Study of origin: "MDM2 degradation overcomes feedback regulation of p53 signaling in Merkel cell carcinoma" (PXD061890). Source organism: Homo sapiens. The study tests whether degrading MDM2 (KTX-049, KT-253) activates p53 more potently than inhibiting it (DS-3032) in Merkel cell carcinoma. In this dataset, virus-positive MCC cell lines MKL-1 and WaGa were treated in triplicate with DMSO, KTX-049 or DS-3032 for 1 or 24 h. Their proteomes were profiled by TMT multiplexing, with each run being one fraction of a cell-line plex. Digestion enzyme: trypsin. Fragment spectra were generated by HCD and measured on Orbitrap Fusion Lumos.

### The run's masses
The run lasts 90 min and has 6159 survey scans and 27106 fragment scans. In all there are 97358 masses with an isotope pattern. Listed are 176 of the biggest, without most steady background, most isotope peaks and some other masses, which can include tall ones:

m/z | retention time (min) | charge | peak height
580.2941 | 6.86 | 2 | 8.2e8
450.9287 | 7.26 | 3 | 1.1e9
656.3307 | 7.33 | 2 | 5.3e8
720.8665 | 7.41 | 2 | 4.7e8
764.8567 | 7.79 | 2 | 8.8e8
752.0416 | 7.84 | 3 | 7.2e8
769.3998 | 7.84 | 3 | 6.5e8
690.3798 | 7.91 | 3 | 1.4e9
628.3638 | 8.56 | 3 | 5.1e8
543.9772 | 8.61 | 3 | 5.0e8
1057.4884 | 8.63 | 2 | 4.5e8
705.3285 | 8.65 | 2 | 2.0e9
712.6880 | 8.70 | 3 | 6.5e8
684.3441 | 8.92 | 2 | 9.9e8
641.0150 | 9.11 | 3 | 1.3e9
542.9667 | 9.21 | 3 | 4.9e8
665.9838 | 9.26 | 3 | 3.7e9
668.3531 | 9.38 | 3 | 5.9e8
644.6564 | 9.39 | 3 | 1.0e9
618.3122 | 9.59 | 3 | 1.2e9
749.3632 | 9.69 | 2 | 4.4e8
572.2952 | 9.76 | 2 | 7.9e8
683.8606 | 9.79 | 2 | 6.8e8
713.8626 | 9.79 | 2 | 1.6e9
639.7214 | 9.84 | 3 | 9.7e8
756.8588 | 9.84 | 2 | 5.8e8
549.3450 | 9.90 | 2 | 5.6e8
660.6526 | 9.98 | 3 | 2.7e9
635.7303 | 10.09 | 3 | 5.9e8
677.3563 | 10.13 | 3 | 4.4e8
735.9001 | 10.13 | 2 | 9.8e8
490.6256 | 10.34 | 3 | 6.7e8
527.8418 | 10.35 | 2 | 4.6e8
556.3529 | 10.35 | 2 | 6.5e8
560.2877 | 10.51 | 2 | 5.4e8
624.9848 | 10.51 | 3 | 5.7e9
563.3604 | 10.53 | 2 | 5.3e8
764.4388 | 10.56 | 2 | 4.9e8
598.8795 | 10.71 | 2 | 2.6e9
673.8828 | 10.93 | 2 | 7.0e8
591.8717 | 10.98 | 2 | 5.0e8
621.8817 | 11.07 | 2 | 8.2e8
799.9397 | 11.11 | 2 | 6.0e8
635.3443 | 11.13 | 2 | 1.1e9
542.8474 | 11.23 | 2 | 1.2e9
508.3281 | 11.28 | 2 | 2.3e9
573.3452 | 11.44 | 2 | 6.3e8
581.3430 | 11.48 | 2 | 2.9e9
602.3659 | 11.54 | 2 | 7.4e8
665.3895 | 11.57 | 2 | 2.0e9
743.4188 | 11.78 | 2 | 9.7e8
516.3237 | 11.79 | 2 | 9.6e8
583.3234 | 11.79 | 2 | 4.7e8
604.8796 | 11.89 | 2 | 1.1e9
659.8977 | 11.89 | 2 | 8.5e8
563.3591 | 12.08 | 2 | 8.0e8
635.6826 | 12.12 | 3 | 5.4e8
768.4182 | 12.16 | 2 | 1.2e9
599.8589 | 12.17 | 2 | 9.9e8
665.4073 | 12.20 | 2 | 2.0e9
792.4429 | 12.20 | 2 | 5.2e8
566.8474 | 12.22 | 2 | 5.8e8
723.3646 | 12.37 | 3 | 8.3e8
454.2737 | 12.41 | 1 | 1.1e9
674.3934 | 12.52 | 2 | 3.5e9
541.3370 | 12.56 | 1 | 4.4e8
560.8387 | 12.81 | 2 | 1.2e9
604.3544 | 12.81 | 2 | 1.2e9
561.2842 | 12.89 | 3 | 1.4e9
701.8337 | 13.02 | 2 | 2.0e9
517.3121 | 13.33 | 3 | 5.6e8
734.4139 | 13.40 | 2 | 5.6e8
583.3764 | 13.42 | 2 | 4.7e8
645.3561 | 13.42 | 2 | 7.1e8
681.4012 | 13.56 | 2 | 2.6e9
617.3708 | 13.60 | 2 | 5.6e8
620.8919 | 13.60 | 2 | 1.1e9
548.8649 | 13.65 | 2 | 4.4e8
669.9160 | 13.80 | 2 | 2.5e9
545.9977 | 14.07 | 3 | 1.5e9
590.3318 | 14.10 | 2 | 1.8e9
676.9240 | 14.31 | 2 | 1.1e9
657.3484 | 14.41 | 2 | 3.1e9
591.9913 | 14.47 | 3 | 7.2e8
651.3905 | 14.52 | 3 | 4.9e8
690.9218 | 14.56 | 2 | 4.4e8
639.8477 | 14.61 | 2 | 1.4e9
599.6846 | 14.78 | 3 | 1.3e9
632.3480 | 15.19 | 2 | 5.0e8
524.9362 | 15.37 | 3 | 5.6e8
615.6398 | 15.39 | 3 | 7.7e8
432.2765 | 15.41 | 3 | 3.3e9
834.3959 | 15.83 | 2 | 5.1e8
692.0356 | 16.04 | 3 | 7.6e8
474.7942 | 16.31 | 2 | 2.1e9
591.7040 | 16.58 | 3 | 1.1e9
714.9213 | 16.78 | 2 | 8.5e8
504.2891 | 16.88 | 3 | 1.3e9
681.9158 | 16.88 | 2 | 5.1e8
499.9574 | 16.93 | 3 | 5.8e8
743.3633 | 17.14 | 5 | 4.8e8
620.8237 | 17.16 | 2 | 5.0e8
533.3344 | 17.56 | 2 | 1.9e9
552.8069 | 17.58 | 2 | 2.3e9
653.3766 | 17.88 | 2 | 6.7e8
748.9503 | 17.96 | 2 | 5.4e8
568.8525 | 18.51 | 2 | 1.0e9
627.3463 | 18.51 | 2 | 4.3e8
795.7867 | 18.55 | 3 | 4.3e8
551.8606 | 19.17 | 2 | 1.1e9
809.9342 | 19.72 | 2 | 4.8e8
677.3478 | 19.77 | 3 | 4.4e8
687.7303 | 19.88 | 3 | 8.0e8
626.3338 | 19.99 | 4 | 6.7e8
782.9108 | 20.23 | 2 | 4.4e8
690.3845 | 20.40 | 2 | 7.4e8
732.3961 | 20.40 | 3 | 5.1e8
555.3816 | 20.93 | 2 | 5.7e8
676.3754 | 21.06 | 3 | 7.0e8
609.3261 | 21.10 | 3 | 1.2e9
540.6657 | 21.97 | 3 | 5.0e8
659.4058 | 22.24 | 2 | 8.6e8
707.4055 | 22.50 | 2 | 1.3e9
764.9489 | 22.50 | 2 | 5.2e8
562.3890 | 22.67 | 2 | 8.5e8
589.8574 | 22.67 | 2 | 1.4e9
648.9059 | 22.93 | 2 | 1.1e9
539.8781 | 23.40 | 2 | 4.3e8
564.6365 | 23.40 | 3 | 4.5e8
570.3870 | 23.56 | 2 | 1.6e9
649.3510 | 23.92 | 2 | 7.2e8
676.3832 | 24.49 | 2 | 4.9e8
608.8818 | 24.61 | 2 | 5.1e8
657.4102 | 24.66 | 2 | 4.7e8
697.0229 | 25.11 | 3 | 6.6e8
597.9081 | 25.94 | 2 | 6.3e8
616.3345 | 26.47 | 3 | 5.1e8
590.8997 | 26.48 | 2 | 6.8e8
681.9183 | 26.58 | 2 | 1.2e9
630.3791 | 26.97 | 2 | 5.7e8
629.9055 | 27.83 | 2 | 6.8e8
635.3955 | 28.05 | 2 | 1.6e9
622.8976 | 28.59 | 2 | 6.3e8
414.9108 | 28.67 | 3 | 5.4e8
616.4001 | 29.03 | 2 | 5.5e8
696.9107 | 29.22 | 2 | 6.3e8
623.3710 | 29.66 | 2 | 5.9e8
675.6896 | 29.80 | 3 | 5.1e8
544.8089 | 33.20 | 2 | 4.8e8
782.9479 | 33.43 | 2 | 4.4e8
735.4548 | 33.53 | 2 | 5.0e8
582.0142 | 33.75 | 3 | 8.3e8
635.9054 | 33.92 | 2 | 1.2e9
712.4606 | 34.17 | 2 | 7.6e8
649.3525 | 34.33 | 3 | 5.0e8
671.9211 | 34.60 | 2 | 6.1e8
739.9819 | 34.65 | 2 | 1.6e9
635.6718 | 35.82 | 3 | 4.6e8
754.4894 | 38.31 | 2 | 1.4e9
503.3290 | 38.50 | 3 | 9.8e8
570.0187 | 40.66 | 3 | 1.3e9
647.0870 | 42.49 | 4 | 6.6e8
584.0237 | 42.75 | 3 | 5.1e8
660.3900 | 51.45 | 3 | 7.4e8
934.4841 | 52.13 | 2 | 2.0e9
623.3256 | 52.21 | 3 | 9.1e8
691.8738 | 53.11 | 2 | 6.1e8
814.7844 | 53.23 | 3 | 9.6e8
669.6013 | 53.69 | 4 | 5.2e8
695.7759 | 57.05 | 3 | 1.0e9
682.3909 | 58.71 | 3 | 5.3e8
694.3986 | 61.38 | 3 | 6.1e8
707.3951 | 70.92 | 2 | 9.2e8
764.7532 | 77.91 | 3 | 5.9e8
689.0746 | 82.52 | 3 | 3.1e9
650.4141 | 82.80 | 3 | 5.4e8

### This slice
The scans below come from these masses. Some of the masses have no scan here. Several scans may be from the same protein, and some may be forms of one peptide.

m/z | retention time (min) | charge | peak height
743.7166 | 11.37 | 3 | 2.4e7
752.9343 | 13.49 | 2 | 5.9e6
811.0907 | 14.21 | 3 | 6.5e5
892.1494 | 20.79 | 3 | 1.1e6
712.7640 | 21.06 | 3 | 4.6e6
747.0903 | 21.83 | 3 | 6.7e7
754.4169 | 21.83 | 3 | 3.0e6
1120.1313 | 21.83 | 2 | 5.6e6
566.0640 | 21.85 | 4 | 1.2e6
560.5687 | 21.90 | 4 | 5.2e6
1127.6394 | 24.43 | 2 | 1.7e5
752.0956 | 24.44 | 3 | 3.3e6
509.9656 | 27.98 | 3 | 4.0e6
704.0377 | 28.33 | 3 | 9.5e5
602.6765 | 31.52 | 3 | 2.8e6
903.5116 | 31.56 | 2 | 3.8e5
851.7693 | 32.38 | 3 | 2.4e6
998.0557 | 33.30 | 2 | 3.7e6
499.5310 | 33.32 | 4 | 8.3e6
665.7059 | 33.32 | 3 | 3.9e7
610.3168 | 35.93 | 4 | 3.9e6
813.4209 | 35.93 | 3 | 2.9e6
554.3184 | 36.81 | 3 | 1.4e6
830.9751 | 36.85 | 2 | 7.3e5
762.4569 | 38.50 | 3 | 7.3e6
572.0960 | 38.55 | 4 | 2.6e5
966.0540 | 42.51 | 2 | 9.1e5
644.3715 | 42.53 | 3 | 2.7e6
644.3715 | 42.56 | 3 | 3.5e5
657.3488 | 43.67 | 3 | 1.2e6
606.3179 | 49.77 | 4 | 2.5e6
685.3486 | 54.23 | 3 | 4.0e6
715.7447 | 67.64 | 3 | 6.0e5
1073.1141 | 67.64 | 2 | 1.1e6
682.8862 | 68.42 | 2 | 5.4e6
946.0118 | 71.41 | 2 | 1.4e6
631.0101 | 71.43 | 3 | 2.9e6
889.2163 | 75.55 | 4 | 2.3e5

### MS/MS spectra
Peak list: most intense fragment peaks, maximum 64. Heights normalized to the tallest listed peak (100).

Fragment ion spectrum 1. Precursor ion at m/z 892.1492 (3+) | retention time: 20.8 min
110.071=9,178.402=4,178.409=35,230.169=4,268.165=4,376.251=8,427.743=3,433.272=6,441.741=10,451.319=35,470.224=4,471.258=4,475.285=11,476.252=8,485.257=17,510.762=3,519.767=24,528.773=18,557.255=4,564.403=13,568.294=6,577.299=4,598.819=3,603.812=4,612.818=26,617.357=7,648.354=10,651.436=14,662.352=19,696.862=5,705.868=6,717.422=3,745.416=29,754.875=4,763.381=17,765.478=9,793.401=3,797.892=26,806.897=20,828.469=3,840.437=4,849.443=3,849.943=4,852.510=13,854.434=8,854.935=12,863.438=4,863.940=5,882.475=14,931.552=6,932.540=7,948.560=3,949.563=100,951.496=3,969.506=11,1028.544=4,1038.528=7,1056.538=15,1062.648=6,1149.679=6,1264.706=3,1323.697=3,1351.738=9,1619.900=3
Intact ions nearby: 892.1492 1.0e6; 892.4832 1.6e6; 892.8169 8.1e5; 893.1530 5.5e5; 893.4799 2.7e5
Assignments: y1 = 451.319 | y2 = 564.403 | y3 = 651.436 | y4 = 765.478 | y5 = 852.510 | y6 = 949.563 | y6(2+) = 475.285 | y7 = 1062.648 | y8 = 1149.679 | y9 = 1264.706 | y10 = 1351.738 | b1 = 376.251 | b2 = 433.272 | b4 = 617.357 | b5 = 745.416 | b6 = 882.475 | b6(2+) = 441.741 | b7 = 969.506 | b7(2+) = 485.257 | b8 = 1056.538 | b8(2+) = 528.773 | b9(2+) = 577.299 | b10(2+) = 612.818 | b11 = 1323.697 | b11(2+) = 662.352 | b12(2+) = 705.868 | b13(2+) = 763.381 | b14(2+) = 806.897 | b15(2+) = 863.438 | y6-H2O = 931.552 | y6-NH3 = 932.540 | b7-H2O = 951.496 | b7-H2O(2+) = 476.252 | b8-H2O = 1038.528 | b8-H2O(2+) = 519.767 | b9-H2O(2+) = 568.294 | b10-H2O(2+) = 603.812 | b12-H2O(2+) = 696.862 | b13-NH3(2+) = 754.875 | b14-H2O(2+) = 797.892 | b15-H2O(2+) = 854.434 | a5 = 717.422 | a8 = 1028.544 | internal PAV = 268.165 | internal PAVSD = 470.224 | internal PAVSDS = 557.255 | immonium H = 110.071 | b15-H2O(2+) M+1 = 854.935 | b15(2+) M+1 = 863.940
Putative IDs:
#1 [TMTpro]-AGPSQHSSPAVSDSLPSNSLK[TMTpro], 99%

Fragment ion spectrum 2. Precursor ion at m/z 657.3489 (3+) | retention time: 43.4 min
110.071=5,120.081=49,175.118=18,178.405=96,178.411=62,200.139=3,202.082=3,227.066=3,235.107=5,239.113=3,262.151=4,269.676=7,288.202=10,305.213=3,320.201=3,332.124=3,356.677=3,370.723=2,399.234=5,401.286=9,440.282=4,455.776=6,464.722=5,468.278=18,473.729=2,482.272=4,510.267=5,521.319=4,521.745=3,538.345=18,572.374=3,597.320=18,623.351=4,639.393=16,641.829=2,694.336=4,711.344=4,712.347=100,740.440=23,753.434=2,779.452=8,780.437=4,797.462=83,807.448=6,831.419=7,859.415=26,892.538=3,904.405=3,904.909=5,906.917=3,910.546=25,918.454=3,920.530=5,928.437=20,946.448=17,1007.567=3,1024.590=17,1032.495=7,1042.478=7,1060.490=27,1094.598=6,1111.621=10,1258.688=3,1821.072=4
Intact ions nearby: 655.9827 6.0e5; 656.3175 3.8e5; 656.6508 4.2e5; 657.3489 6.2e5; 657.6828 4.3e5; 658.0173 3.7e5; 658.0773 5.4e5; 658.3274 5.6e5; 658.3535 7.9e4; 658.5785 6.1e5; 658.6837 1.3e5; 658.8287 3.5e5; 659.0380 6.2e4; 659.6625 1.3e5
Assignments: y1 = 175.118 | y2 = 288.202 | y3 = 401.286 | y4 = 538.345 | y4(2+) = 269.676 | y5 = 639.393 | y5(2+) = 320.201 | y6 = 740.440 | y6(2+) = 370.723 | y7 = 797.462 | y7(2+) = 399.234 | y8 = 910.546 | y8(2+) = 455.776 | y9 = 1024.590 | y10 = 1111.621 | y11 = 1258.688 | b1 = 468.278 | b2 = 597.320 | b3 = 712.347 | b4 = 859.415 | b5 = 946.448 | b6 = 1060.490 | y4-NH3 = 521.319 | y7-H2O = 779.452 | y7-NH3 = 780.437 | y8-H2O = 892.538 | y9-NH3 = 1007.567 | y10-NH3 = 1094.598 | b3-H2O = 694.336 | b5-H2O = 928.437 | b6-H2O = 1042.478 | a1 = 440.282 | a4 = 831.419 | a5 = 918.454 | a6 = 1032.495 | internal SN = 202.082 | internal FS = 235.107 | internal TH = 239.113 | immonium H = 110.071 | immonium F = 120.081 | intact tag = 305.213
Putative IDs:
#1 [TMTpro]-YEDFSNLGTTHLLR, 99%

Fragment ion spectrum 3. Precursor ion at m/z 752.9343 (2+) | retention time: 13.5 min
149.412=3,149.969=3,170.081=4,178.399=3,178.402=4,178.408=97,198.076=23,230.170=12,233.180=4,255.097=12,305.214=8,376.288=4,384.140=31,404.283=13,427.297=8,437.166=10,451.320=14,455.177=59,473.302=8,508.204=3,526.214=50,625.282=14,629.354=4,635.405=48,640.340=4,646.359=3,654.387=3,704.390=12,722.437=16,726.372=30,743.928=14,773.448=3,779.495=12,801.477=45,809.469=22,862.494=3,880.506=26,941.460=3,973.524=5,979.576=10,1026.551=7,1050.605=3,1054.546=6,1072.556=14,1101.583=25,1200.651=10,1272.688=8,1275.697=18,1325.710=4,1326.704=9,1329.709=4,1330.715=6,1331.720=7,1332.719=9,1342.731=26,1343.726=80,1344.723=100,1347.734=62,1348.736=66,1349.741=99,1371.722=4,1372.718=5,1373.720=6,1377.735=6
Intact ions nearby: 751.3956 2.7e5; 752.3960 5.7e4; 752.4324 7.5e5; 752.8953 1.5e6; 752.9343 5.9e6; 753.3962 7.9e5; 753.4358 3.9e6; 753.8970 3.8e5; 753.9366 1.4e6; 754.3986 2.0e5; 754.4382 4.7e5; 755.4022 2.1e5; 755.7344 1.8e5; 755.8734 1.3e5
Assignments: y1 = 451.320 | y4 = 779.495 | y6 = 973.524 | y8 = 1101.583 | b1 = 404.283 | b5 = 726.372 | b7 = 941.460 | b8 = 1054.546 | y7-H2O = 1026.551 | a1 = 376.288 | parent-H2O(2+) = 743.928 | intact tag = 305.214
Putative IDs:
#1 [TMTpro]-VGAGDSQLK[TMTpro] + a sodium ion in place of a proton (+21.982 Da) (site open), 40%

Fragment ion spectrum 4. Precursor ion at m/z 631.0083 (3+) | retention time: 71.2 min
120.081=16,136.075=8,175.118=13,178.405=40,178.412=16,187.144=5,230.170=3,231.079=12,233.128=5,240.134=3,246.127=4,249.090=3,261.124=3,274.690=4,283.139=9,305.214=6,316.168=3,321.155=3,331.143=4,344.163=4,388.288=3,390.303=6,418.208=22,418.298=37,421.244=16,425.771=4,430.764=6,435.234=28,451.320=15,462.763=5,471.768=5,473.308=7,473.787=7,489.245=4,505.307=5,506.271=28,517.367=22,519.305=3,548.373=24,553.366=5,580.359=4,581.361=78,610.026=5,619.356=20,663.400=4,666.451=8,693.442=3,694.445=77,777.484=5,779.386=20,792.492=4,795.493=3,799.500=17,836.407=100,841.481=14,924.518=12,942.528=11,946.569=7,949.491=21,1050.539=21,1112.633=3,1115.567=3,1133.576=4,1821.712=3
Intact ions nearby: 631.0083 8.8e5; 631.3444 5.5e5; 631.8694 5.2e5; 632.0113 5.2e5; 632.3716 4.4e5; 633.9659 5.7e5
Assignments: y1 = 175.118 | y3 = 435.234 | y4 = 506.271 | y5 = 619.356 | y6 = 779.386 | y7 = 836.407 | y8 = 949.491 | y9 = 1050.539 | b1 = 418.298 | b2 = 581.361 | b3 = 694.445 | b4 = 841.481 | b5 = 942.528 | b7 = 1112.633 | y2-NH3 = 321.155 | y3-NH3 = 418.208 | y4-NH3 = 489.245 | y10-CH4SO = 1133.576 | b4-CH4SO = 777.484 | b5-H2O = 924.518 | a1 = 390.303 | a2 = 553.366 | a3 = 666.451 | internal M[Oxidation]T-H2O = 231.079 | internal M[Oxidation]T = 249.090 | internal IM[Oxidation] = 261.124 | internal LGC[Carbamidomethyl] = 331.143 | immonium Y = 136.075 | intact tag = 305.214
Putative IDs:
#1 [TMTpro]-LYIM[Oxidation]TLGC[Carbamidomethyl]LAPYR, 99%

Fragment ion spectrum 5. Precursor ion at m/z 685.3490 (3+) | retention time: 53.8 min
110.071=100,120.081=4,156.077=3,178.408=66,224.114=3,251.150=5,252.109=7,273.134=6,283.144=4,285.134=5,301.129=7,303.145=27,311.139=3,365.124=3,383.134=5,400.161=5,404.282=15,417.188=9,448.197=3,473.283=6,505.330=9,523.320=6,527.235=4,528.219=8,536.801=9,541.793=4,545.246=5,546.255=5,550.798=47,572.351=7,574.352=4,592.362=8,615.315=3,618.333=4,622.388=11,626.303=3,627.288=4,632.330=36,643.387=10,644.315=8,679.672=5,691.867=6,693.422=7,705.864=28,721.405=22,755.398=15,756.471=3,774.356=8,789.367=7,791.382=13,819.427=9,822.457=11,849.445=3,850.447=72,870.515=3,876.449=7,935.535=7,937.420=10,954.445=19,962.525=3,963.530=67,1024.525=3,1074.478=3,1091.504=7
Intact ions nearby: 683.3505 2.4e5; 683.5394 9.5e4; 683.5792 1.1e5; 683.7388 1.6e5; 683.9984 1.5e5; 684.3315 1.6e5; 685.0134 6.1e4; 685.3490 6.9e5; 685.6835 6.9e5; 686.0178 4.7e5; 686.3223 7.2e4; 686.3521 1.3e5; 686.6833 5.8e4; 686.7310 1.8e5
Assignments: y2 = 303.145 | y3 = 417.188 | y4 = 545.246 | y5 = 644.315 | y6 = 791.382 | y7 = 954.445 | y8 = 1091.504 | y8(2+) = 546.255 | b1 = 404.282 | b2 = 505.330 | b3 = 592.362 | b4 = 721.405 | b5 = 850.447 | b6 = 963.530 | b7(2+) = 550.798 | b8(2+) = 632.330 | b9(2+) = 705.864 | b10(2+) = 755.398 | b11(2+) = 819.427 | b12(2+) = 876.449 | y2-H2O = 285.134 | y3-NH3 = 400.161 | y4-H2O = 527.235 | y4-NH3 = 528.219 | y5-NH3 = 627.288 | y6-NH3 = 774.356 | y7-NH3 = 937.420 | y8-NH3 = 1074.478 | b3-H2O = 574.352 | b7-H2O(2+) = 541.793 | a5 = 822.457 | a6 = 935.535 | parent-NH3(3+) = 679.672 | internal NH-CO = 224.114 | internal LH = 251.150 | internal NH = 252.109 | internal HY-CO = 273.134 | internal YF-CO = 283.144 | internal HY = 301.129 | internal YF = 311.139 | internal HYF = 448.197 | immonium H = 110.071 | immonium F = 120.081
Putative IDs:
#1 [TMTpro]-VTSEELHYFVQNHF, 99%

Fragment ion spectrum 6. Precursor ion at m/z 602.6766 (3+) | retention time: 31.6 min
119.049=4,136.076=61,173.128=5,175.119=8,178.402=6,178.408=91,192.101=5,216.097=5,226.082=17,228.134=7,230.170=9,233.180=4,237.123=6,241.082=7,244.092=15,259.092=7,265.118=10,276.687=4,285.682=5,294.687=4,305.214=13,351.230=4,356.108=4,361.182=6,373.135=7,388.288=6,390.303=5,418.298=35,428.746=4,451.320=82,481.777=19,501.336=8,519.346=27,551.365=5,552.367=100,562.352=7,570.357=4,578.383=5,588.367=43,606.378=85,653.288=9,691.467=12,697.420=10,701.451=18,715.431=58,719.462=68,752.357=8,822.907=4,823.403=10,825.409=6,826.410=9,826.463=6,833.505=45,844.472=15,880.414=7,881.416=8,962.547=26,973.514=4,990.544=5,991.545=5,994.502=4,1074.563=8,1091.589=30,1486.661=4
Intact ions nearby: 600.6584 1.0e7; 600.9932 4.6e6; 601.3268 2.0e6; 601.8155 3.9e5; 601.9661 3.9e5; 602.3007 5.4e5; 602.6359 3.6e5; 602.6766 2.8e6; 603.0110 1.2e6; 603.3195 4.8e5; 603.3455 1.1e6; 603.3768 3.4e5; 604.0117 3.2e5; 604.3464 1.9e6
Assignments: y1 = 451.320 | y2 = 552.367 | y2(2+) = 276.687 | y3 = 715.431 | y4 = 844.472 | y5 = 973.514 | b1 = 418.298 | b2 = 519.346 | b3 = 606.378 | b4 = 719.462 | b5 = 833.505 | b6 = 962.547 | b7 = 1091.589 | y3-H2O = 697.420 | y4-H2O = 826.463 | b2-H2O = 501.336 | b3-H2O = 588.367 | b4-H2O = 701.451 | b7-NH3 = 1074.563 | a1 = 390.303 | a3 = 578.383 | a4 = 691.467 | internal NE-CO = 216.097 | internal NE-H2O = 226.082 | internal LN = 228.134 | internal YT-CO = 237.123 | internal EE-H2O = 241.082 | internal NE = 244.092 | internal EE = 259.092 | internal YT = 265.118 | internal NEE = 373.135 | immonium Y = 136.076 | intact tag = 305.214
Putative IDs:
#1 [TMTpro]-LTSLNEEYTK[TMTpro], 99%

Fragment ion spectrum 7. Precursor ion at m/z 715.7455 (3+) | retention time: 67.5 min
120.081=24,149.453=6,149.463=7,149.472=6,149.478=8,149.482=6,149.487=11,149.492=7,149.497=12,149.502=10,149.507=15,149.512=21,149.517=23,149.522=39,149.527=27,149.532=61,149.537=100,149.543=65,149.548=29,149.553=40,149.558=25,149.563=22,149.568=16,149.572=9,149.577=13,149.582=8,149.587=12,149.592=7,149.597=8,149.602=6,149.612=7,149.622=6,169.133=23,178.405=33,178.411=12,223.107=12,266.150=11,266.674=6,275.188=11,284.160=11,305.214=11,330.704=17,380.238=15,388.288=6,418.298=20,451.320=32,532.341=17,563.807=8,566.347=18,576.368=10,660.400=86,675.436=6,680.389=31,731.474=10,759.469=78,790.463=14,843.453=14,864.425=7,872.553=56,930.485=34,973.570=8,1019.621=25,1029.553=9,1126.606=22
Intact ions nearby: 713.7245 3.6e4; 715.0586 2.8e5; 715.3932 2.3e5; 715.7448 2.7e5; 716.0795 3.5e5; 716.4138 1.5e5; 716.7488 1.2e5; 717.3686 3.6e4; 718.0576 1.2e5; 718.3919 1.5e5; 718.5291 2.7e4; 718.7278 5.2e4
Assignments: y1 = 451.320 | y2 = 566.347 | y3 = 680.389 | y4 = 843.453 | y5 = 930.485 | y6 = 1029.553 | y7 = 1126.606 | y7(2+) = 563.807 | b1 = 418.298 | b2 = 532.341 | b3 = 660.400 | b4 = 759.469 | b5 = 872.553 | b6 = 1019.621 | a4 = 731.474 | internal PVS-H2O = 266.150 | internal PVS = 284.160 | immonium F = 120.081 | intact tag = 305.214
Putative IDs:
#1 [TMTpro]-LNQVIFPVSYNDK[TMTpro], 99%

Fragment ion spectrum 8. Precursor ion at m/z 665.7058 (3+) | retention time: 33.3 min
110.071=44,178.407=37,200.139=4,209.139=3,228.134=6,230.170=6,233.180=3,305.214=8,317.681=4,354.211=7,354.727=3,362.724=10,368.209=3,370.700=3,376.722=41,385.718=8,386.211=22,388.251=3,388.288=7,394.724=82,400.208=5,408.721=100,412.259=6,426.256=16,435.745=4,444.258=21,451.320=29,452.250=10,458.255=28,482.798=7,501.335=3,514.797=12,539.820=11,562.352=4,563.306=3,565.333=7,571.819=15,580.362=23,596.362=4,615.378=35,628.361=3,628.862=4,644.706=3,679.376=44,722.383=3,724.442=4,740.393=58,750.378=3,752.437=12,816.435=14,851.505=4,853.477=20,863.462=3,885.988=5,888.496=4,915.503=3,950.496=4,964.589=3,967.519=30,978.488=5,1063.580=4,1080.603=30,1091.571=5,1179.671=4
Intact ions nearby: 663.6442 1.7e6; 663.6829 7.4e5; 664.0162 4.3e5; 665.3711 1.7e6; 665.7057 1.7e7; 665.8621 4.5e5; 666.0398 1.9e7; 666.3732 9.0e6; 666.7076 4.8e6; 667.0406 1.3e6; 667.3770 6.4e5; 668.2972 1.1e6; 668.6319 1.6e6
Assignments: y1 = 451.320 | y2 = 580.362 | y3 = 740.393 | y3(2+) = 370.700 | y4 = 853.477 | y5 = 967.519 | y6 = 1080.603 | y7 = 1179.671 | b1 = 452.250 | b2 = 565.333 | b3 = 679.376 | b4 = 816.435 | b4(2+) = 408.721 | b5 = 915.503 | b5(2+) = 458.255 | b6(2+) = 514.797 | b7(2+) = 571.819 | b8(2+) = 628.361 | y2-H2O = 562.352 | y3-H2O = 722.383 | y5-NH3 = 950.496 | y6-NH3 = 1063.580 | b2-CH4SO = 501.335 | b3-CH4SO = 615.378 | b4-CH4SO = 752.437 | b4-NH3(2+) = 400.208 | b5-CH4SO = 851.505 | b6-CH4SO = 964.589 | b7-NH3(2+) = 563.306 | internal LN-CO = 200.139 | internal LN = 228.134 | immonium H = 110.071 | intact tag = 305.214 | b8(2+) M+1 = 628.862
Putative IDs:
#1 [TMTpro]-M[Oxidation]LNHVLNIC[Carbamidomethyl]EK[TMTpro], 99%

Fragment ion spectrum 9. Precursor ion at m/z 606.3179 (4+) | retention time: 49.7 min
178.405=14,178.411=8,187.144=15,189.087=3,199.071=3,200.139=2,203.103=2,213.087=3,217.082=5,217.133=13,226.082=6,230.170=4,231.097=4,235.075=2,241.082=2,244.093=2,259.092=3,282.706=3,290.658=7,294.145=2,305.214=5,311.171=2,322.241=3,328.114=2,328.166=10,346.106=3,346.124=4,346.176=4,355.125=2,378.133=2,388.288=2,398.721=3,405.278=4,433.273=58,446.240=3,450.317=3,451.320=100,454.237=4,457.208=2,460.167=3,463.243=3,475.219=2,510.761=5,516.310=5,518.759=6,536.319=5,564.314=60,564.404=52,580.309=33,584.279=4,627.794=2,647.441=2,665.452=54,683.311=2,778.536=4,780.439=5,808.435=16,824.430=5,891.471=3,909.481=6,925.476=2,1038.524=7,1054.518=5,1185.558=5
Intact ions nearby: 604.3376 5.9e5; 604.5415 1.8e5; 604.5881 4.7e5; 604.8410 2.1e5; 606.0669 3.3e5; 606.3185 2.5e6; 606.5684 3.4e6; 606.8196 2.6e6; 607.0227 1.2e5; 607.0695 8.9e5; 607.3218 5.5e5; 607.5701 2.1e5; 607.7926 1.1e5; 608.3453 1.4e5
Assignments: y1 = 451.320 | y2 = 564.404 | y2(2+) = 282.706 | y3 = 665.452 | y4 = 778.536 | b1 = 433.273 | b2 = 580.309 | b4 = 824.430 | b5 = 925.476 | b6 = 1054.518 | b7 = 1185.558 | y3-H2O = 647.441 | b2-CH4SO = 516.310 | a1 = 405.278 | internal SE-CO = 189.087 | internal SE-H2O = 199.071 | internal TE-CO = 203.103 | internal TE-H2O = 213.087 | internal SE = 217.082 | internal EN-H2O = 226.082 | internal TE = 231.097 | internal EE-H2O = 241.082 | internal EN = 244.093 | internal EE = 259.092 | internal SEE-H2O = 328.114 | internal PFT-H2O = 328.166 | internal SEE = 346.124 | internal PFT = 346.176 | internal SEEN = 460.167 | internal PFTE = 475.219 | intact tag = 305.214
Putative IDs:
#1 [TMTpro]-QM[Oxidation]PFTEMSEENITIK[TMTpro], 55%
#2 [TMTpro]-QMPFTEM[Oxidation]SEENITIK[TMTpro], 45%
The fragments leave the site open.

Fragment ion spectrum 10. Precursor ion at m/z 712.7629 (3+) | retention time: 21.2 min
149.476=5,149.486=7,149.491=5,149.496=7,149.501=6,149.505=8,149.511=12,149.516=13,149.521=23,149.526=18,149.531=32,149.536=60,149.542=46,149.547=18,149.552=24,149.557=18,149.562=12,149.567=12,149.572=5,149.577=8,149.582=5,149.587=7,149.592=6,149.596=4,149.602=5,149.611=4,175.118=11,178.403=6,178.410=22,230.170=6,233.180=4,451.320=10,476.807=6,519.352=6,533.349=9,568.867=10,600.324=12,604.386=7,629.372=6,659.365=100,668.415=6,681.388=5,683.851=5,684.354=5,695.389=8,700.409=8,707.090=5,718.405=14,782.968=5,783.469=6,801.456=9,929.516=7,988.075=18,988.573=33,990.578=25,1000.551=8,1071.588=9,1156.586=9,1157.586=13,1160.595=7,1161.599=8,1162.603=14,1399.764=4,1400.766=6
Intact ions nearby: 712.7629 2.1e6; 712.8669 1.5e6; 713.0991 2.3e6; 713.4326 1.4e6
Assignments: y1 = 175.118 | y7 = 629.372 | y8 = 700.409 | y9 = 801.456 | y10 = 929.516 | y11 = 1000.551 | y12 = 1071.588 | y16 = 1399.764 | b4(2+) = 476.807 | b5(2+) = 533.349 | b6(2+) = 568.867 | b7(2+) = 604.386 | b8(2+) = 668.415 | b11(2+) = 782.968 | parent-NH3(3+) = 707.090 | b11(2+) M+1 = 783.469 | y16 M+1 = 1400.766
Putative IDs:
#1 [TMTpro]-K[TMTpro]GTGIAAQTAGIAAAAR, 90%

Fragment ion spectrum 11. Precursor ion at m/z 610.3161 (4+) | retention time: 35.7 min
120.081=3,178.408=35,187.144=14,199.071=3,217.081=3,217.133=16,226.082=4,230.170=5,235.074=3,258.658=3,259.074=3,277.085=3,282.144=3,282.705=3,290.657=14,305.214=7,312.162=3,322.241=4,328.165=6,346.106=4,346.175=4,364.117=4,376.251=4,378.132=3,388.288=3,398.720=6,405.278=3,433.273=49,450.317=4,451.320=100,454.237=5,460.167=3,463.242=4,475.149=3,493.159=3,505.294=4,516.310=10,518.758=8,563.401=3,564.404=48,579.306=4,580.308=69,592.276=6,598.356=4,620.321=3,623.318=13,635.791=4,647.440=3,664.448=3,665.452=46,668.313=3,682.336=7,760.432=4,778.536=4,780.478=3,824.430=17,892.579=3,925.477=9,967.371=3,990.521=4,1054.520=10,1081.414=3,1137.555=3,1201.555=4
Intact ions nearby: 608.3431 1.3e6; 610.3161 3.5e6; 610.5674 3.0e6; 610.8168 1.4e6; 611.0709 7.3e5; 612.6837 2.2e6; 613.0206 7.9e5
Assignments: y1 = 451.320 | y2 = 564.404 | y2(2+) = 282.705 | y3 = 665.452 | y4 = 778.536 | y5 = 892.579 | b1 = 433.273 | b2 = 580.308 | b4 = 824.430 | b5 = 925.477 | b6 = 1054.520 | b7 = 1201.555 | y3-H2O = 647.440 | b2-CH4SO = 516.310 | b4-CH4SO = 760.432 | b6-CH4SO = 990.521 | b7-CH4SO = 1137.555 | a1 = 405.278 | internal SE-H2O = 199.071 | internal SE = 217.081 | internal M[Oxidation]S = 235.074 | internal EM[Oxidation]-H2O = 259.074 | internal EM[Oxidation] = 277.085 | internal PFT-H2O = 328.165 | internal EM[Oxidation]S-H2O = 346.106 | internal PFT = 346.175 | internal EM[Oxidation]S = 364.117 | internal TEM[Oxidation] = 378.132 | internal SEEN = 460.167 | internal EM[Oxidation]SE = 493.159 | immonium F = 120.081 | intact tag = 305.214
Putative IDs:
#1 [TMTpro]-QM[Oxidation]PFTEM[Oxidation]SEENITIK[TMTpro], 99%

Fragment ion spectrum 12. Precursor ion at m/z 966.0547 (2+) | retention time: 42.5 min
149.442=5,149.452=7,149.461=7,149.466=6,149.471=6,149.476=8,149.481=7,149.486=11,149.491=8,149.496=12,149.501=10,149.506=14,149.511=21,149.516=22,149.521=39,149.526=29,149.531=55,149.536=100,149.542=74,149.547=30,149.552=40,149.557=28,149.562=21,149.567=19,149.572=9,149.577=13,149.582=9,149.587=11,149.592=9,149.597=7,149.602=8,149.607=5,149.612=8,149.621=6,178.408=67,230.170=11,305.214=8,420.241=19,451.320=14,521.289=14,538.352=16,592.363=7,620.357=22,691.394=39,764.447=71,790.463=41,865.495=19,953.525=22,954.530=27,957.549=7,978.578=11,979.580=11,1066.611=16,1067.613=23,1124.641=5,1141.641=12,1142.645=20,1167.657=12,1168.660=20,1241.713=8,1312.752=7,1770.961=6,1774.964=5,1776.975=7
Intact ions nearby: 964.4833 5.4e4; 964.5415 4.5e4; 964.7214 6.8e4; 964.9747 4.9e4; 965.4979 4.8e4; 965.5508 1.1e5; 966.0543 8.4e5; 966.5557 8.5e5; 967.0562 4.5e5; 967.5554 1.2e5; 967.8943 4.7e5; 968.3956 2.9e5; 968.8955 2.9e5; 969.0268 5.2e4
Assignments: y1 = 451.320 | y2 = 538.352 | y4 = 764.447 | y5 = 865.495 | y6 = 978.578 | y7 = 1141.641 | b1 = 420.241 | b2 = 521.289 | b3 = 620.357 | b4 = 691.394 | b5 = 790.463 | b6 = 953.525 | b7 = 1066.611 | b8 = 1167.657 | a3 = 592.363 | intact tag = 305.214 | b6 M+1 = 954.530 | y6 M+1 = 979.580
Putative IDs:
#1 [TMTpro]-DTVAVYLTPESK[TMTpro], 99%

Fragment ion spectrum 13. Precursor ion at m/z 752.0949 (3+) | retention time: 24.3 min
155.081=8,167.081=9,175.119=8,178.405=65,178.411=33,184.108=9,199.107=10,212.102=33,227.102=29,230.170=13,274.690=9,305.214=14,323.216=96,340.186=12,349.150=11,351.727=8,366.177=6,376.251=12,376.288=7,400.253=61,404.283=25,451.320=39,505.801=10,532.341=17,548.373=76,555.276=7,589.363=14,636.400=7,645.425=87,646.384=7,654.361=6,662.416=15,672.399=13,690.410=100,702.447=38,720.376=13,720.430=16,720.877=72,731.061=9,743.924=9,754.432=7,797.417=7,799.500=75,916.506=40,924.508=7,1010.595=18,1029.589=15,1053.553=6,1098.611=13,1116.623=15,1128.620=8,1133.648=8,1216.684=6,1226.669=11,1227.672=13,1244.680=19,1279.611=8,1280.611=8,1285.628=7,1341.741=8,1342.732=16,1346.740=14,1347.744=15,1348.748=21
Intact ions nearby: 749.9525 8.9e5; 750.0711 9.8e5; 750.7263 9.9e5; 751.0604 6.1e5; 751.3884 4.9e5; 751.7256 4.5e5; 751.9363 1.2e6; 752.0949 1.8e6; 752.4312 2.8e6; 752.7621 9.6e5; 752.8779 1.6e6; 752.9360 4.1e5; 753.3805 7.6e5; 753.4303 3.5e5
Assignments: y1 = 451.320 | y2 = 548.373 | y2(2+) = 274.690 | y3 = 645.425 | y3(2+) = 323.216 | y4 = 702.447 | y4(2+) = 351.727 | y5 = 799.500 | y5(2+) = 400.253 | y7 = 1010.595 | y7(2+) = 505.801 | b1 = 404.283 | b2 = 532.341 | b3 = 589.363 | b4 = 690.410 | b6 = 916.506 | b7 = 1029.589 | b8 = 1116.623 | b9 = 1244.680 | b10 = 1341.741 | b4-H2O = 672.399 | b8-H2O = 1098.611 | b9-H2O = 1226.669 | a1 = 376.288 | a4 = 662.416 | a9 = 1216.684 | internal PG = 155.081 | internal PN-CO = 184.108 | internal TP = 199.107 | internal PN = 212.102 | internal PE = 227.102 | internal PEL = 340.186 | internal PNPG = 366.177 | internal PELSQ = 555.276 | intact tag = 305.214 | b9-H2O M+1 = 1227.672
Putative IDs:
#1 [TMTpro]-VQGTPELSQPNPGPPK[TMTpro], 99%

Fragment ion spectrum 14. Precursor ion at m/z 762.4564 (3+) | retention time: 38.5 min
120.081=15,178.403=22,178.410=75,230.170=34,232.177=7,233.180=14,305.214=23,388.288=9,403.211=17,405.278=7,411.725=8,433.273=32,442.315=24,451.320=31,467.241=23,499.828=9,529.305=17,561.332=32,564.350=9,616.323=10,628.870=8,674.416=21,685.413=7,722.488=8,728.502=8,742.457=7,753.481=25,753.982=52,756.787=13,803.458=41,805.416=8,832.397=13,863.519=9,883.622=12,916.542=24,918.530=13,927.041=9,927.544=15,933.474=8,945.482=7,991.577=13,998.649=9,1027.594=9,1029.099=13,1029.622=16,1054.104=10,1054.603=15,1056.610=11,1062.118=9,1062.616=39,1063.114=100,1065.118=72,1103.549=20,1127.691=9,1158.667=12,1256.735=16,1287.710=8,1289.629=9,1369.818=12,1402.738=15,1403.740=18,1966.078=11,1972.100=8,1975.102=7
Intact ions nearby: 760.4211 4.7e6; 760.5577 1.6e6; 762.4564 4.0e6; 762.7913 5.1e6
Assignments: y1 = 451.320 | y2 = 883.622 | y2(2+) = 442.315 | y3 = 998.649 | y3(2+) = 499.828 | y4 = 1127.691 | y4(2+) = 564.350 | y5 = 1256.735 | y5(2+) = 628.870 | y6 = 1369.818 | y6(2+) = 685.413 | y10(2+) = 927.041 | b1 = 433.273 | b2 = 561.332 | b3 = 674.416 | b4 = 803.458 | b5 = 916.542 | b6 = 1029.622 | b7 = 1158.667 | b8 = 1287.710 | b9 = 1402.738 | y10-NH3(2+) = 918.530 | a1 = 405.278 | parent-NH3(3+) = 756.787 | intact tag = 305.214 | y10(2+) M+1 = 927.544 | b9 M+1 = 1403.740
Putative IDs:
#1 [TMTpro]-QQLELLEEDK[TMTpro]K[TMTpro], 99%

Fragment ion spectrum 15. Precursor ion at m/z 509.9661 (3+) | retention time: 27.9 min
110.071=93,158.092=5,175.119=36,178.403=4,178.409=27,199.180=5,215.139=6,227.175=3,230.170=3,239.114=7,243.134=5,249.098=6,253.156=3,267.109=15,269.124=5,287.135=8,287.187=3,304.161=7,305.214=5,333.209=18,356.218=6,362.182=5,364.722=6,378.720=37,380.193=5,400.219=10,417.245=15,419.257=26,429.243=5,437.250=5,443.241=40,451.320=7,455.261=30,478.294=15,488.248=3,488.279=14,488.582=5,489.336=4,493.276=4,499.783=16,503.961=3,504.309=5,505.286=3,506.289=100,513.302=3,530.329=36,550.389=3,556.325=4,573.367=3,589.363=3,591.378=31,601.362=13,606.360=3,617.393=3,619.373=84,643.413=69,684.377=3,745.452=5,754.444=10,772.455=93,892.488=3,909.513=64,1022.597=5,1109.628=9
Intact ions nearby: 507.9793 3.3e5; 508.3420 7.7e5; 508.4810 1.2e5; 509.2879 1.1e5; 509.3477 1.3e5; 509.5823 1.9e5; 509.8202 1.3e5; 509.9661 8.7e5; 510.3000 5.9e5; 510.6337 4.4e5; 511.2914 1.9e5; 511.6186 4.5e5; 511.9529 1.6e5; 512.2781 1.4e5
Assignments: y1 = 175.119 | y2 = 304.161 | y3 = 417.245 | y4 = 530.329 | y5 = 643.413 | y6 = 772.455 | y7 = 909.513 | y7(2+) = 455.261 | y8 = 1022.597 | y9 = 1109.628 | b1 = 419.257 | b2 = 506.289 | b3 = 619.373 | b4(2+) = 378.720 | b5(2+) = 443.241 | b6(2+) = 499.783 | b7(2+) = 556.325 | y1-NH3 = 158.092 | y2-NH3 = 287.135 | y3-NH3 = 400.219 | y4-NH3 = 513.302 | y6-H2O = 754.444 | y7-NH3 = 892.488 | b2-H2O = 488.279 | b3-H2O = 601.362 | a2 = 478.294 | a3 = 591.378 | parent-H2O(3+) = 503.961 | internal LL-CO = 199.180 | internal EL-CO = 215.139 | internal LL = 227.175 | internal HE-CO = 239.114 | internal EL = 243.134 | internal HE-H2O = 249.098 | internal HE = 267.109 | internal ELL = 356.218 | internal IHE-H2O = 362.182 | internal IHE = 380.193 | internal IHEL = 493.276 | immonium H = 110.071 | intact tag = 305.214
Putative IDs:
#1 [TMTpro]-NSIHELLLER, 99%

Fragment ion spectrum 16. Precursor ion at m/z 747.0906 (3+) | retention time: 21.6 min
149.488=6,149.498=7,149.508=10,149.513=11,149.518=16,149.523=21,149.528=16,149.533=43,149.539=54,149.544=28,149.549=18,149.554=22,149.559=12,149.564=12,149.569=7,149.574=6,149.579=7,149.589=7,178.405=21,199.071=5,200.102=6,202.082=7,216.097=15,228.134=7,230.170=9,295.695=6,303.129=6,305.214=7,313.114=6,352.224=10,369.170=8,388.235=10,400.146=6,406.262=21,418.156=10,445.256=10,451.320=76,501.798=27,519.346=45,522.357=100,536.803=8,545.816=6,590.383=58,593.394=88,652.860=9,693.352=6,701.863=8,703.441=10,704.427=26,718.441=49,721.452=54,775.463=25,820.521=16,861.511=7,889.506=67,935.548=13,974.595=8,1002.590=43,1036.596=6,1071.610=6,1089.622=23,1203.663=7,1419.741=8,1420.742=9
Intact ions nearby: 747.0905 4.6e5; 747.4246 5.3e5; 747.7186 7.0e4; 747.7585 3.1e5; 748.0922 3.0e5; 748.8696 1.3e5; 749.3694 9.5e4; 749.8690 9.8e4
Assignments: y1 = 451.320 | y2 = 522.357 | y3 = 593.394 | y4 = 721.452 | y5 = 820.521 | y6 = 935.548 | y7 = 1036.596 | b1 = 406.262 | b2 = 519.346 | b3 = 590.383 | b4 = 718.441 | b5 = 775.463 | b6 = 889.506 | b7 = 1002.590 | b8 = 1089.622 | b9 = 1203.663 | b11 = 1419.741 | y4-H2O = 703.441 | y4-NH3 = 704.427 | b8-H2O = 1071.610 | a6 = 861.511 | a7 = 974.595 | internal AQ = 200.102 | internal SN = 202.082 | internal NT = 216.097 | internal NL = 228.134 | internal SNT = 303.129 | internal SNTD = 418.156 | intact tag = 305.214 | b11 M+1 = 1420.742
Putative IDs:
#1 [TMTpro]-TIAQGNLSNTDVQAAK[TMTpro], 99%

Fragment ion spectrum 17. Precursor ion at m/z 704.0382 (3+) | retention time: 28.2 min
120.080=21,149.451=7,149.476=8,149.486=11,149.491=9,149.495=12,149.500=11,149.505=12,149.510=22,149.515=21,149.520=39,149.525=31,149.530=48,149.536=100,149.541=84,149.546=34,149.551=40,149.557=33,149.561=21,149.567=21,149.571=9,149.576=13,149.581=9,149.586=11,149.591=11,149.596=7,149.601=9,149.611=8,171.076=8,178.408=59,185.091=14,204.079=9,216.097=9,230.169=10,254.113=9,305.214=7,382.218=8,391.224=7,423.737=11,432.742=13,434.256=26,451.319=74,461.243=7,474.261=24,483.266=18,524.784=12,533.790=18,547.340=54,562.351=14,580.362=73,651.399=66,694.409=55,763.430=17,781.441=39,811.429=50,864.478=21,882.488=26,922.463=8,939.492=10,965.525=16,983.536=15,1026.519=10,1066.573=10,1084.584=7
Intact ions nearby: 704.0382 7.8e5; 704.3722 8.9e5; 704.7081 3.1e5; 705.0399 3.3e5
Assignments: y1 = 451.319 | y2 = 580.362 | y3 = 651.399 | y4 = 811.429 | y5 = 939.492 | y6 = 1026.519 | b1 = 434.256 | b2 = 547.340 | b3 = 694.409 | b4 = 781.441 | b5 = 882.488 | b6 = 983.536 | b7 = 1084.584 | y2-H2O = 562.351 | y5-NH3 = 922.463 | y5-H2O(2+) = 461.243 | b4-H2O = 763.430 | b5-H2O = 864.478 | b6-H2O = 965.525 | b7-H2O = 1066.573 | internal SQ = 216.097 | immonium F = 120.080 | intact tag = 305.214
Putative IDs:
#1 [TMTpro]-ELFSTTTSQC[Carbamidomethyl]AEK[TMTpro], 99%

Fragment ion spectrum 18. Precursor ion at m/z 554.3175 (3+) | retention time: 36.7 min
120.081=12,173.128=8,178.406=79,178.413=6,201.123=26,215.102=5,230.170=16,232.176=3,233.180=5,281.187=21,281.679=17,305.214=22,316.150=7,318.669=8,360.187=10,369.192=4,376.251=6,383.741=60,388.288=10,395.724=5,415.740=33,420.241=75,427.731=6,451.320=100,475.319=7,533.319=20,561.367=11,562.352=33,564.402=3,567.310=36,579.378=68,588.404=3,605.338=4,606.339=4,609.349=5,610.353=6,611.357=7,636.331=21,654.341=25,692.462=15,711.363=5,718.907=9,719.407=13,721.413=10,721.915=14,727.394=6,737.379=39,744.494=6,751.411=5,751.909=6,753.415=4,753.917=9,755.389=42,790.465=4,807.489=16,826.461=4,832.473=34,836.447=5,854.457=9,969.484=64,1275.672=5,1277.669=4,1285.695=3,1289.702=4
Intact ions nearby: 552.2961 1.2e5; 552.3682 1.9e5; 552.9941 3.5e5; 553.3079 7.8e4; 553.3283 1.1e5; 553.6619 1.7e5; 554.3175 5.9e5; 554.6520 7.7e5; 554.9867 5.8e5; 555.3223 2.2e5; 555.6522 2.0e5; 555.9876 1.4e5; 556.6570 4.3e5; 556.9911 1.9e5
Assignments: y1 = 451.320 | y2 = 579.378 | y3 = 692.462 | y4 = 807.489 | b1 = 420.241 | b2 = 567.310 | b3 = 654.341 | b4 = 755.389 | b5 = 854.457 | b6 = 969.484 | y2-H2O = 561.367 | y2-NH3 = 562.352 | y2-NH3(2+) = 281.679 | y4-NH3 = 790.465 | b3-H2O = 636.331 | b4-H2O = 737.379 | b5-H2O = 836.447 | a4 = 727.394 | a5 = 826.461 | internal TV-CO = 173.128 | internal TV = 201.123 | internal VD = 215.102 | internal TVD = 316.150 | immonium F = 120.081 | intact tag = 305.214
Putative IDs:
#1 [TMTpro]-N[Deamidated]FSTVDIQK[TMTpro], 99%

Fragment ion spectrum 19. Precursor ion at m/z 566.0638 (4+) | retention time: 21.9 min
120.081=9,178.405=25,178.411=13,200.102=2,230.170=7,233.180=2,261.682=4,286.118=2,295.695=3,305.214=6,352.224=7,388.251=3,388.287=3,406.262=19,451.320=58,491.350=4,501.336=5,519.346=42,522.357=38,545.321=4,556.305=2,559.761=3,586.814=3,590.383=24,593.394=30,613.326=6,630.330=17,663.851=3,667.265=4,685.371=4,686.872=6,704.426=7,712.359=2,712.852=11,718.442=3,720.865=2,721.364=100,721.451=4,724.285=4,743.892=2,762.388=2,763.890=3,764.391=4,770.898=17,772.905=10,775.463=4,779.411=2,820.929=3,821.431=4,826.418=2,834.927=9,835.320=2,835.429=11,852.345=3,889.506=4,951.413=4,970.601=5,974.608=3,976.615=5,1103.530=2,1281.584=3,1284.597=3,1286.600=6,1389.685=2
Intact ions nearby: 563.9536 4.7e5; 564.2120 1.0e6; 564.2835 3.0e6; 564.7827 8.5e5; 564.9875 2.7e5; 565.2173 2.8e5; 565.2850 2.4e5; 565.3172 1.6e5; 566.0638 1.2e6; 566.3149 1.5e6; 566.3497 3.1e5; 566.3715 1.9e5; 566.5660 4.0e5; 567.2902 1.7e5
Against scan 16, the neutral mass is about 21.98 Da heavier. Recurring here: that scan's b3, b4, b5, b6, y1, y2, y3 and y4.
Assignments: y1 = 451.320 | y2 = 522.357 | y2(2+) = 261.682 | y3 = 593.394 | y4 = 721.451 | y8(2+) = 586.814 | y9(2+) = 630.330 | y10(2+) = 686.872 | y11(2+) = 743.892 | b1 = 406.262 | b2 = 519.346 | b3 = 590.383 | b4 = 718.442 | b5 = 775.463 | b6 = 889.506 | y4-NH3 = 704.426 | y12-NH3(2+) = 763.890 | b2-H2O = 501.336 | a2 = 491.350 | internal AQ = 200.102 | intact tag = 305.214 | y12-NH3(2+) M+1 = 764.391
Putative IDs:
#1 [TMTpro]-TIAQGNLSNTDVQAAK[TMTpro] with a sodium ion in place of a proton (+21.982 Da); the site is not settled, 90%

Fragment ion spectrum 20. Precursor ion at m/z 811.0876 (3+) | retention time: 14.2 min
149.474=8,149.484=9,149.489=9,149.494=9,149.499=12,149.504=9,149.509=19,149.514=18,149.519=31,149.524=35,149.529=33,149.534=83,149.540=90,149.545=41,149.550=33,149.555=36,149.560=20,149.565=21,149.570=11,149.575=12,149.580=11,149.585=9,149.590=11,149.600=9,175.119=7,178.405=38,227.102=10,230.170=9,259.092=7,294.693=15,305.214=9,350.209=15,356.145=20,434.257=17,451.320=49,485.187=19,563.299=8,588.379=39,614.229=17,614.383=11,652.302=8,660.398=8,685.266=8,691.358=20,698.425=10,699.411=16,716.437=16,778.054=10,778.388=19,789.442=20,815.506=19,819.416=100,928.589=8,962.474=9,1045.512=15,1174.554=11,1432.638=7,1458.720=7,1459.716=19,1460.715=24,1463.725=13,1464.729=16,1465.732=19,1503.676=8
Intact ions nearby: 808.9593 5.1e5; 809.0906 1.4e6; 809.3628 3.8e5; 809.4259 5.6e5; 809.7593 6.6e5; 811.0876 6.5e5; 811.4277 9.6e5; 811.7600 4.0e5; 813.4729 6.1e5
Assignments: y1 = 451.320 | y2 = 588.379 | y2(2+) = 294.693 | y3 = 716.437 | y4 = 815.506 | y5 = 928.589 | b1 = 434.257 | b2 = 563.299 | b3 = 691.358 | b4 = 819.416 | b6 = 1045.512 | b7 = 1174.554 | b9 = 1432.638 | b10 = 1503.676 | y3-H2O = 698.425 | y3-NH3 = 699.411 | y3-NH3(2+) = 350.209 | internal PEE = 356.145 | internal PEEE = 485.187 | internal PEEEE = 614.229 | internal PEEEEA = 685.266 | intact tag = 305.214
Putative IDs:
#1 [TMTpro]-EEQQPEEEEALVQHK[TMTpro], 90%

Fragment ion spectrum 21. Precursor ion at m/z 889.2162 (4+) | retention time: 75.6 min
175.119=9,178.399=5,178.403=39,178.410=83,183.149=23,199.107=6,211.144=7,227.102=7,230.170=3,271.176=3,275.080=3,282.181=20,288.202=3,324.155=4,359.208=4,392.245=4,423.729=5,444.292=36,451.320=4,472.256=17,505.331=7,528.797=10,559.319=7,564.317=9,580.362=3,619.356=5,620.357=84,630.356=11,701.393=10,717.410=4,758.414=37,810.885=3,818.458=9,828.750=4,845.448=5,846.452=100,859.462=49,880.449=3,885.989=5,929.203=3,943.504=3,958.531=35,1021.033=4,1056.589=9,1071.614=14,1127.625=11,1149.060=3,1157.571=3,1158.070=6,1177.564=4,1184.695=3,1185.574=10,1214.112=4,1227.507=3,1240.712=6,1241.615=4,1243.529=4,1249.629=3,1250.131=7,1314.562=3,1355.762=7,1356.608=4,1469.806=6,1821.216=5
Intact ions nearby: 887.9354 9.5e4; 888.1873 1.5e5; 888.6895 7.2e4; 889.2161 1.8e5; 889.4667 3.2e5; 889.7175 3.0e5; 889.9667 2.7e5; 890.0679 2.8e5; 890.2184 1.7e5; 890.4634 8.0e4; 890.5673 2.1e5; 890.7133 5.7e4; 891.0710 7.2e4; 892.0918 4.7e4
Assignments: y1 = 175.119 | y2 = 288.202 | y4 = 444.292 | y5 = 559.319 | y6 = 630.356 | y7 = 701.393 | y8 = 758.414 | y9 = 859.462 | y10 = 958.531 | y11 = 1071.614 | y12 = 1184.695 | y14 = 1355.762 | y15 = 1469.806 | y22(2+) = 1157.571 | y23(2+) = 1214.112 | y24(2+) = 1249.629 | b1 = 392.245 | b2 = 505.331 | b3 = 620.357 | b4 = 717.410 | b5 = 846.452 | b6 = 943.504 | b7 = 1056.589 | b8 = 1127.625 | b9 = 1240.712 | b19(2+) = 1185.574 | y2-NH3 = 271.176 | y22-NH3(2+) = 1149.060 | a5 = 818.458 | internal PI-CO = 183.149 | internal PE-CO = 199.107 | internal PI = 211.144 | internal PE = 227.102 | internal NC[Carbamidomethyl] = 275.080 | internal PIA = 282.181 | internal PEP = 324.155 | y22(2+) M+1 = 1158.070 | y24(2+) M+1 = 1250.131
Putative IDs:
#1 [TMTpro]-SLDPEPIAINC[Carbamidomethyl]TAFNHNGNLLVTGAADGVIR, 99%

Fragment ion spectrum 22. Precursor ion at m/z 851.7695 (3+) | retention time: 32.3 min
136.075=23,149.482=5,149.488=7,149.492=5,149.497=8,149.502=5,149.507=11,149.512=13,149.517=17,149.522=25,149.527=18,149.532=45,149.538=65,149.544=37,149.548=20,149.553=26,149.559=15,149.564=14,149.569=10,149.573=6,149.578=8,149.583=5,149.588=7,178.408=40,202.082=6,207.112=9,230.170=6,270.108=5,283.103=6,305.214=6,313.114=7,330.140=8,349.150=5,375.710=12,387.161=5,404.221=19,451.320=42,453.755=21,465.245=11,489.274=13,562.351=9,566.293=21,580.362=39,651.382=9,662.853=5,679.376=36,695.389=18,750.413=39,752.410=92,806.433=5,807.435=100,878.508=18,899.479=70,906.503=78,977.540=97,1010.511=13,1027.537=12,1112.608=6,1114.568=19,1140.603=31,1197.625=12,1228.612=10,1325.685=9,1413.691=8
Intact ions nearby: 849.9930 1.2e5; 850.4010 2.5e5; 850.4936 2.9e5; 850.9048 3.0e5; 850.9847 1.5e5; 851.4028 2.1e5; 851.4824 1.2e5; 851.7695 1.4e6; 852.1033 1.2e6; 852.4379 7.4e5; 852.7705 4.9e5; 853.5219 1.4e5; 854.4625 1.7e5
Assignments: y1 = 451.320 | y2 = 580.362 | y3 = 695.389 | y4 = 752.410 | y5 = 899.479 | y6 = 1027.537 | y7 = 1114.568 | y8 = 1228.612 | y10 = 1413.691 | b1 = 465.245 | b2 = 566.293 | b3 = 679.376 | b4 = 750.413 | b5 = 807.435 | b6 = 906.503 | b7 = 977.540 | b8 = 1140.603 | b9 = 1197.625 | b10 = 1325.685 | y2-H2O = 562.351 | y6-NH3 = 1010.511 | a3 = 651.382 | a6 = 878.508 | a8 = 1112.608 | internal NS = 202.082 | internal QNS = 330.140 | internal YGQ = 349.150 | internal GQNS = 387.161 | immonium Y = 136.075 | intact tag = 305.214
Putative IDs:
#1 [TMTpro]-C[Carbamidomethyl]TIAGVAYGQNSQFGDEK[TMTpro], 99%

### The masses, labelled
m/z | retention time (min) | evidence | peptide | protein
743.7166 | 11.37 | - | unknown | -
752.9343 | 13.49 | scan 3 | [TMTpro]-VGAGDSQLK[TMTpro] + a sodium ion in place of a proton (+21.982 Da) (site open) (only a guess) | MSH2, if the peptide is right
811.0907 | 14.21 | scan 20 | [TMTpro]-EEQQPEEEEALVQHK[TMTpro] | WDR91
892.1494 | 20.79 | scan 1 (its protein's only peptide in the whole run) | [TMTpro]-AGPSQHSSPAVSDSLPSNSLK[TMTpro] | MAP2K5 (rests on one peptide)
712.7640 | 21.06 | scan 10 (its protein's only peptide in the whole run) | [TMTpro]-K[TMTpro]GTGIAAQTAGIAAAAR | MRPS11 (rests on one peptide)
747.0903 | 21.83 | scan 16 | [TMTpro]-TIAQGNLSNTDVQAAK[TMTpro] | UQCRC2
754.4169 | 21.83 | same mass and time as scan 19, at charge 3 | [TMTpro]-TIAQGNLSNTDVQAAK[TMTpro] with a sodium ion in place of a proton (+21.982 Da) (unlocalised) | UQCRC2
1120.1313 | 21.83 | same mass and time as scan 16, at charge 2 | [TMTpro]-TIAQGNLSNTDVQAAK[TMTpro] | UQCRC2
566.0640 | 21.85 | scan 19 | [TMTpro]-TIAQGNLSNTDVQAAK[TMTpro] and a sodium ion in place of a proton (+21.982 Da), position not fixed by the fragments | UQCRC2
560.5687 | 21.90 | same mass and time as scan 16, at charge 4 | [TMTpro]-TIAQGNLSNTDVQAAK[TMTpro] | UQCRC2
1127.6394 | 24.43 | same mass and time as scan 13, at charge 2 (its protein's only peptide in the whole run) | [TMTpro]-VQGTPELSQPNPGPPK[TMTpro] | MFNG (rests on one peptide)
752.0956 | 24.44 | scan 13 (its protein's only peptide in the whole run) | [TMTpro]-VQGTPELSQPNPGPPK[TMTpro] | MFNG (rests on one peptide)
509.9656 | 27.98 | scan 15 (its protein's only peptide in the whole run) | [TMTpro]-NSIHELLLER | SSH2 (rests on one peptide)
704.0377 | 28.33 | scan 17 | [TMTpro]-ELFSTTTSQC[Carbamidomethyl]AEK[TMTpro] | WDR91
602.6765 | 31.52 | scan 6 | [TMTpro]-LTSLNEEYTK[TMTpro] | MSH2
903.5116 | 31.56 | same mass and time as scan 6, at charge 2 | [TMTpro]-LTSLNEEYTK[TMTpro] | MSH2
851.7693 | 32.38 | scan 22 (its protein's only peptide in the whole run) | [TMTpro]-C[Carbamidomethyl]TIAGVAYGQNSQFGDEK[TMTpro] | ATP8A1 (or a close relative) (rests on one peptide)
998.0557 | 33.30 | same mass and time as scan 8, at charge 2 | [TMTpro]-M[Oxidation]LNHVLNIC[Carbamidomethyl]EK[TMTpro] | NAA50
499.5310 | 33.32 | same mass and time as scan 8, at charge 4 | [TMTpro]-M[Oxidation]LNHVLNIC[Carbamidomethyl]EK[TMTpro] | NAA50
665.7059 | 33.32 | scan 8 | [TMTpro]-M[Oxidation]LNHVLNIC[Carbamidomethyl]EK[TMTpro] | NAA50
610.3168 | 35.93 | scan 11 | [TMTpro]-QM[Oxidation]PFTEM[Oxidation]SEENITIK[TMTpro] | MSH2
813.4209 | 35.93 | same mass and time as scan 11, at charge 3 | [TMTpro]-QM[Oxidation]PFTEM[Oxidation]SEENITIK[TMTpro] | MSH2
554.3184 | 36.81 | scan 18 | [TMTpro]-N[Deamidated]FSTVDIQK[TMTpro] | MSH2
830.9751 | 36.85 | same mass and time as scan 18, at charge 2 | [TMTpro]-N[Deamidated]FSTVDIQK[TMTpro] | MSH2
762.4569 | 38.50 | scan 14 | [TMTpro]-QQLELLEEDK[TMTpro]K[TMTpro] | SHTN1
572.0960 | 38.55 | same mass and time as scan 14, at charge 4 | [TMTpro]-QQLELLEEDK[TMTpro]K[TMTpro] | SHTN1
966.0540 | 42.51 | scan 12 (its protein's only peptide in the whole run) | [TMTpro]-DTVAVYLTPESK[TMTpro] | EXOC2 (rests on one peptide)
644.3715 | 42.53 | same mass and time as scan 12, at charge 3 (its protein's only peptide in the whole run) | [TMTpro]-DTVAVYLTPESK[TMTpro] | EXOC2 (rests on one peptide)
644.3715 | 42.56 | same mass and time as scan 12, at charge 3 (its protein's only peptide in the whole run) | [TMTpro]-DTVAVYLTPESK[TMTpro] | EXOC2 (rests on one peptide)
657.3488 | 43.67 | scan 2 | [TMTpro]-YEDFSNLGTTHLLR | UQCRC2
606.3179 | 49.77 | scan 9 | [TMTpro]-QM[Oxidation]PFTEMSEENITIK[TMTpro] (site uncertain) | MSH2
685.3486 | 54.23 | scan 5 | [TMTpro]-VTSEELHYFVQNHF | UQCRC2
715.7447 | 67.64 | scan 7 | [TMTpro]-LNQVIFPVSYNDK[TMTpro] | NAA50
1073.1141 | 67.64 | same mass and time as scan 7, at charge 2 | [TMTpro]-LNQVIFPVSYNDK[TMTpro] | NAA50
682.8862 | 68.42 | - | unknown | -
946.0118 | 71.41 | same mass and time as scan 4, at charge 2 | [TMTpro]-LYIM[Oxidation]TLGC[Carbamidomethyl]LAPYR | NAA50
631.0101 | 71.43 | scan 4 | [TMTpro]-LYIM[Oxidation]TLGC[Carbamidomethyl]LAPYR | NAA50
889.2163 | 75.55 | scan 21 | [TMTpro]-SLDPEPIAINC[Carbamidomethyl]TAFNHNGNLLVTGAADGVIR | WDR91

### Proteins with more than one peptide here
- Scans 2, 5, 16 and 19: 3 peptides of Cytochrome b-c1 complex subunit 2, mitochondrial (UQCRC2, P22695). These scans cover residues 71-84, 200-213 and 360-375 of its 453 residues.
- Scans 4, 7 and 8: 3 peptides of N-alpha-acetyltransferase 50 (NAA50, Q9GZZ1). These scans cover residues 22-34, 72-84 and 92-102 of its 169 residues.
- Scans 6, 9, 11 and 18: 3 peptides of DNA mismatch repair protein Msh2 (MSH2, P43246). These scans cover residues 538-546, 556-565 and 893-907 of its 934 residues. Scan 3 may belong here too.
- Scans 17, 20 and 21: 3 peptides of WD repeat-containing protein 91 (WDR91, A4D1P6). These scans cover residues 212-226, 342-354 and 557-587 of its 747 residues.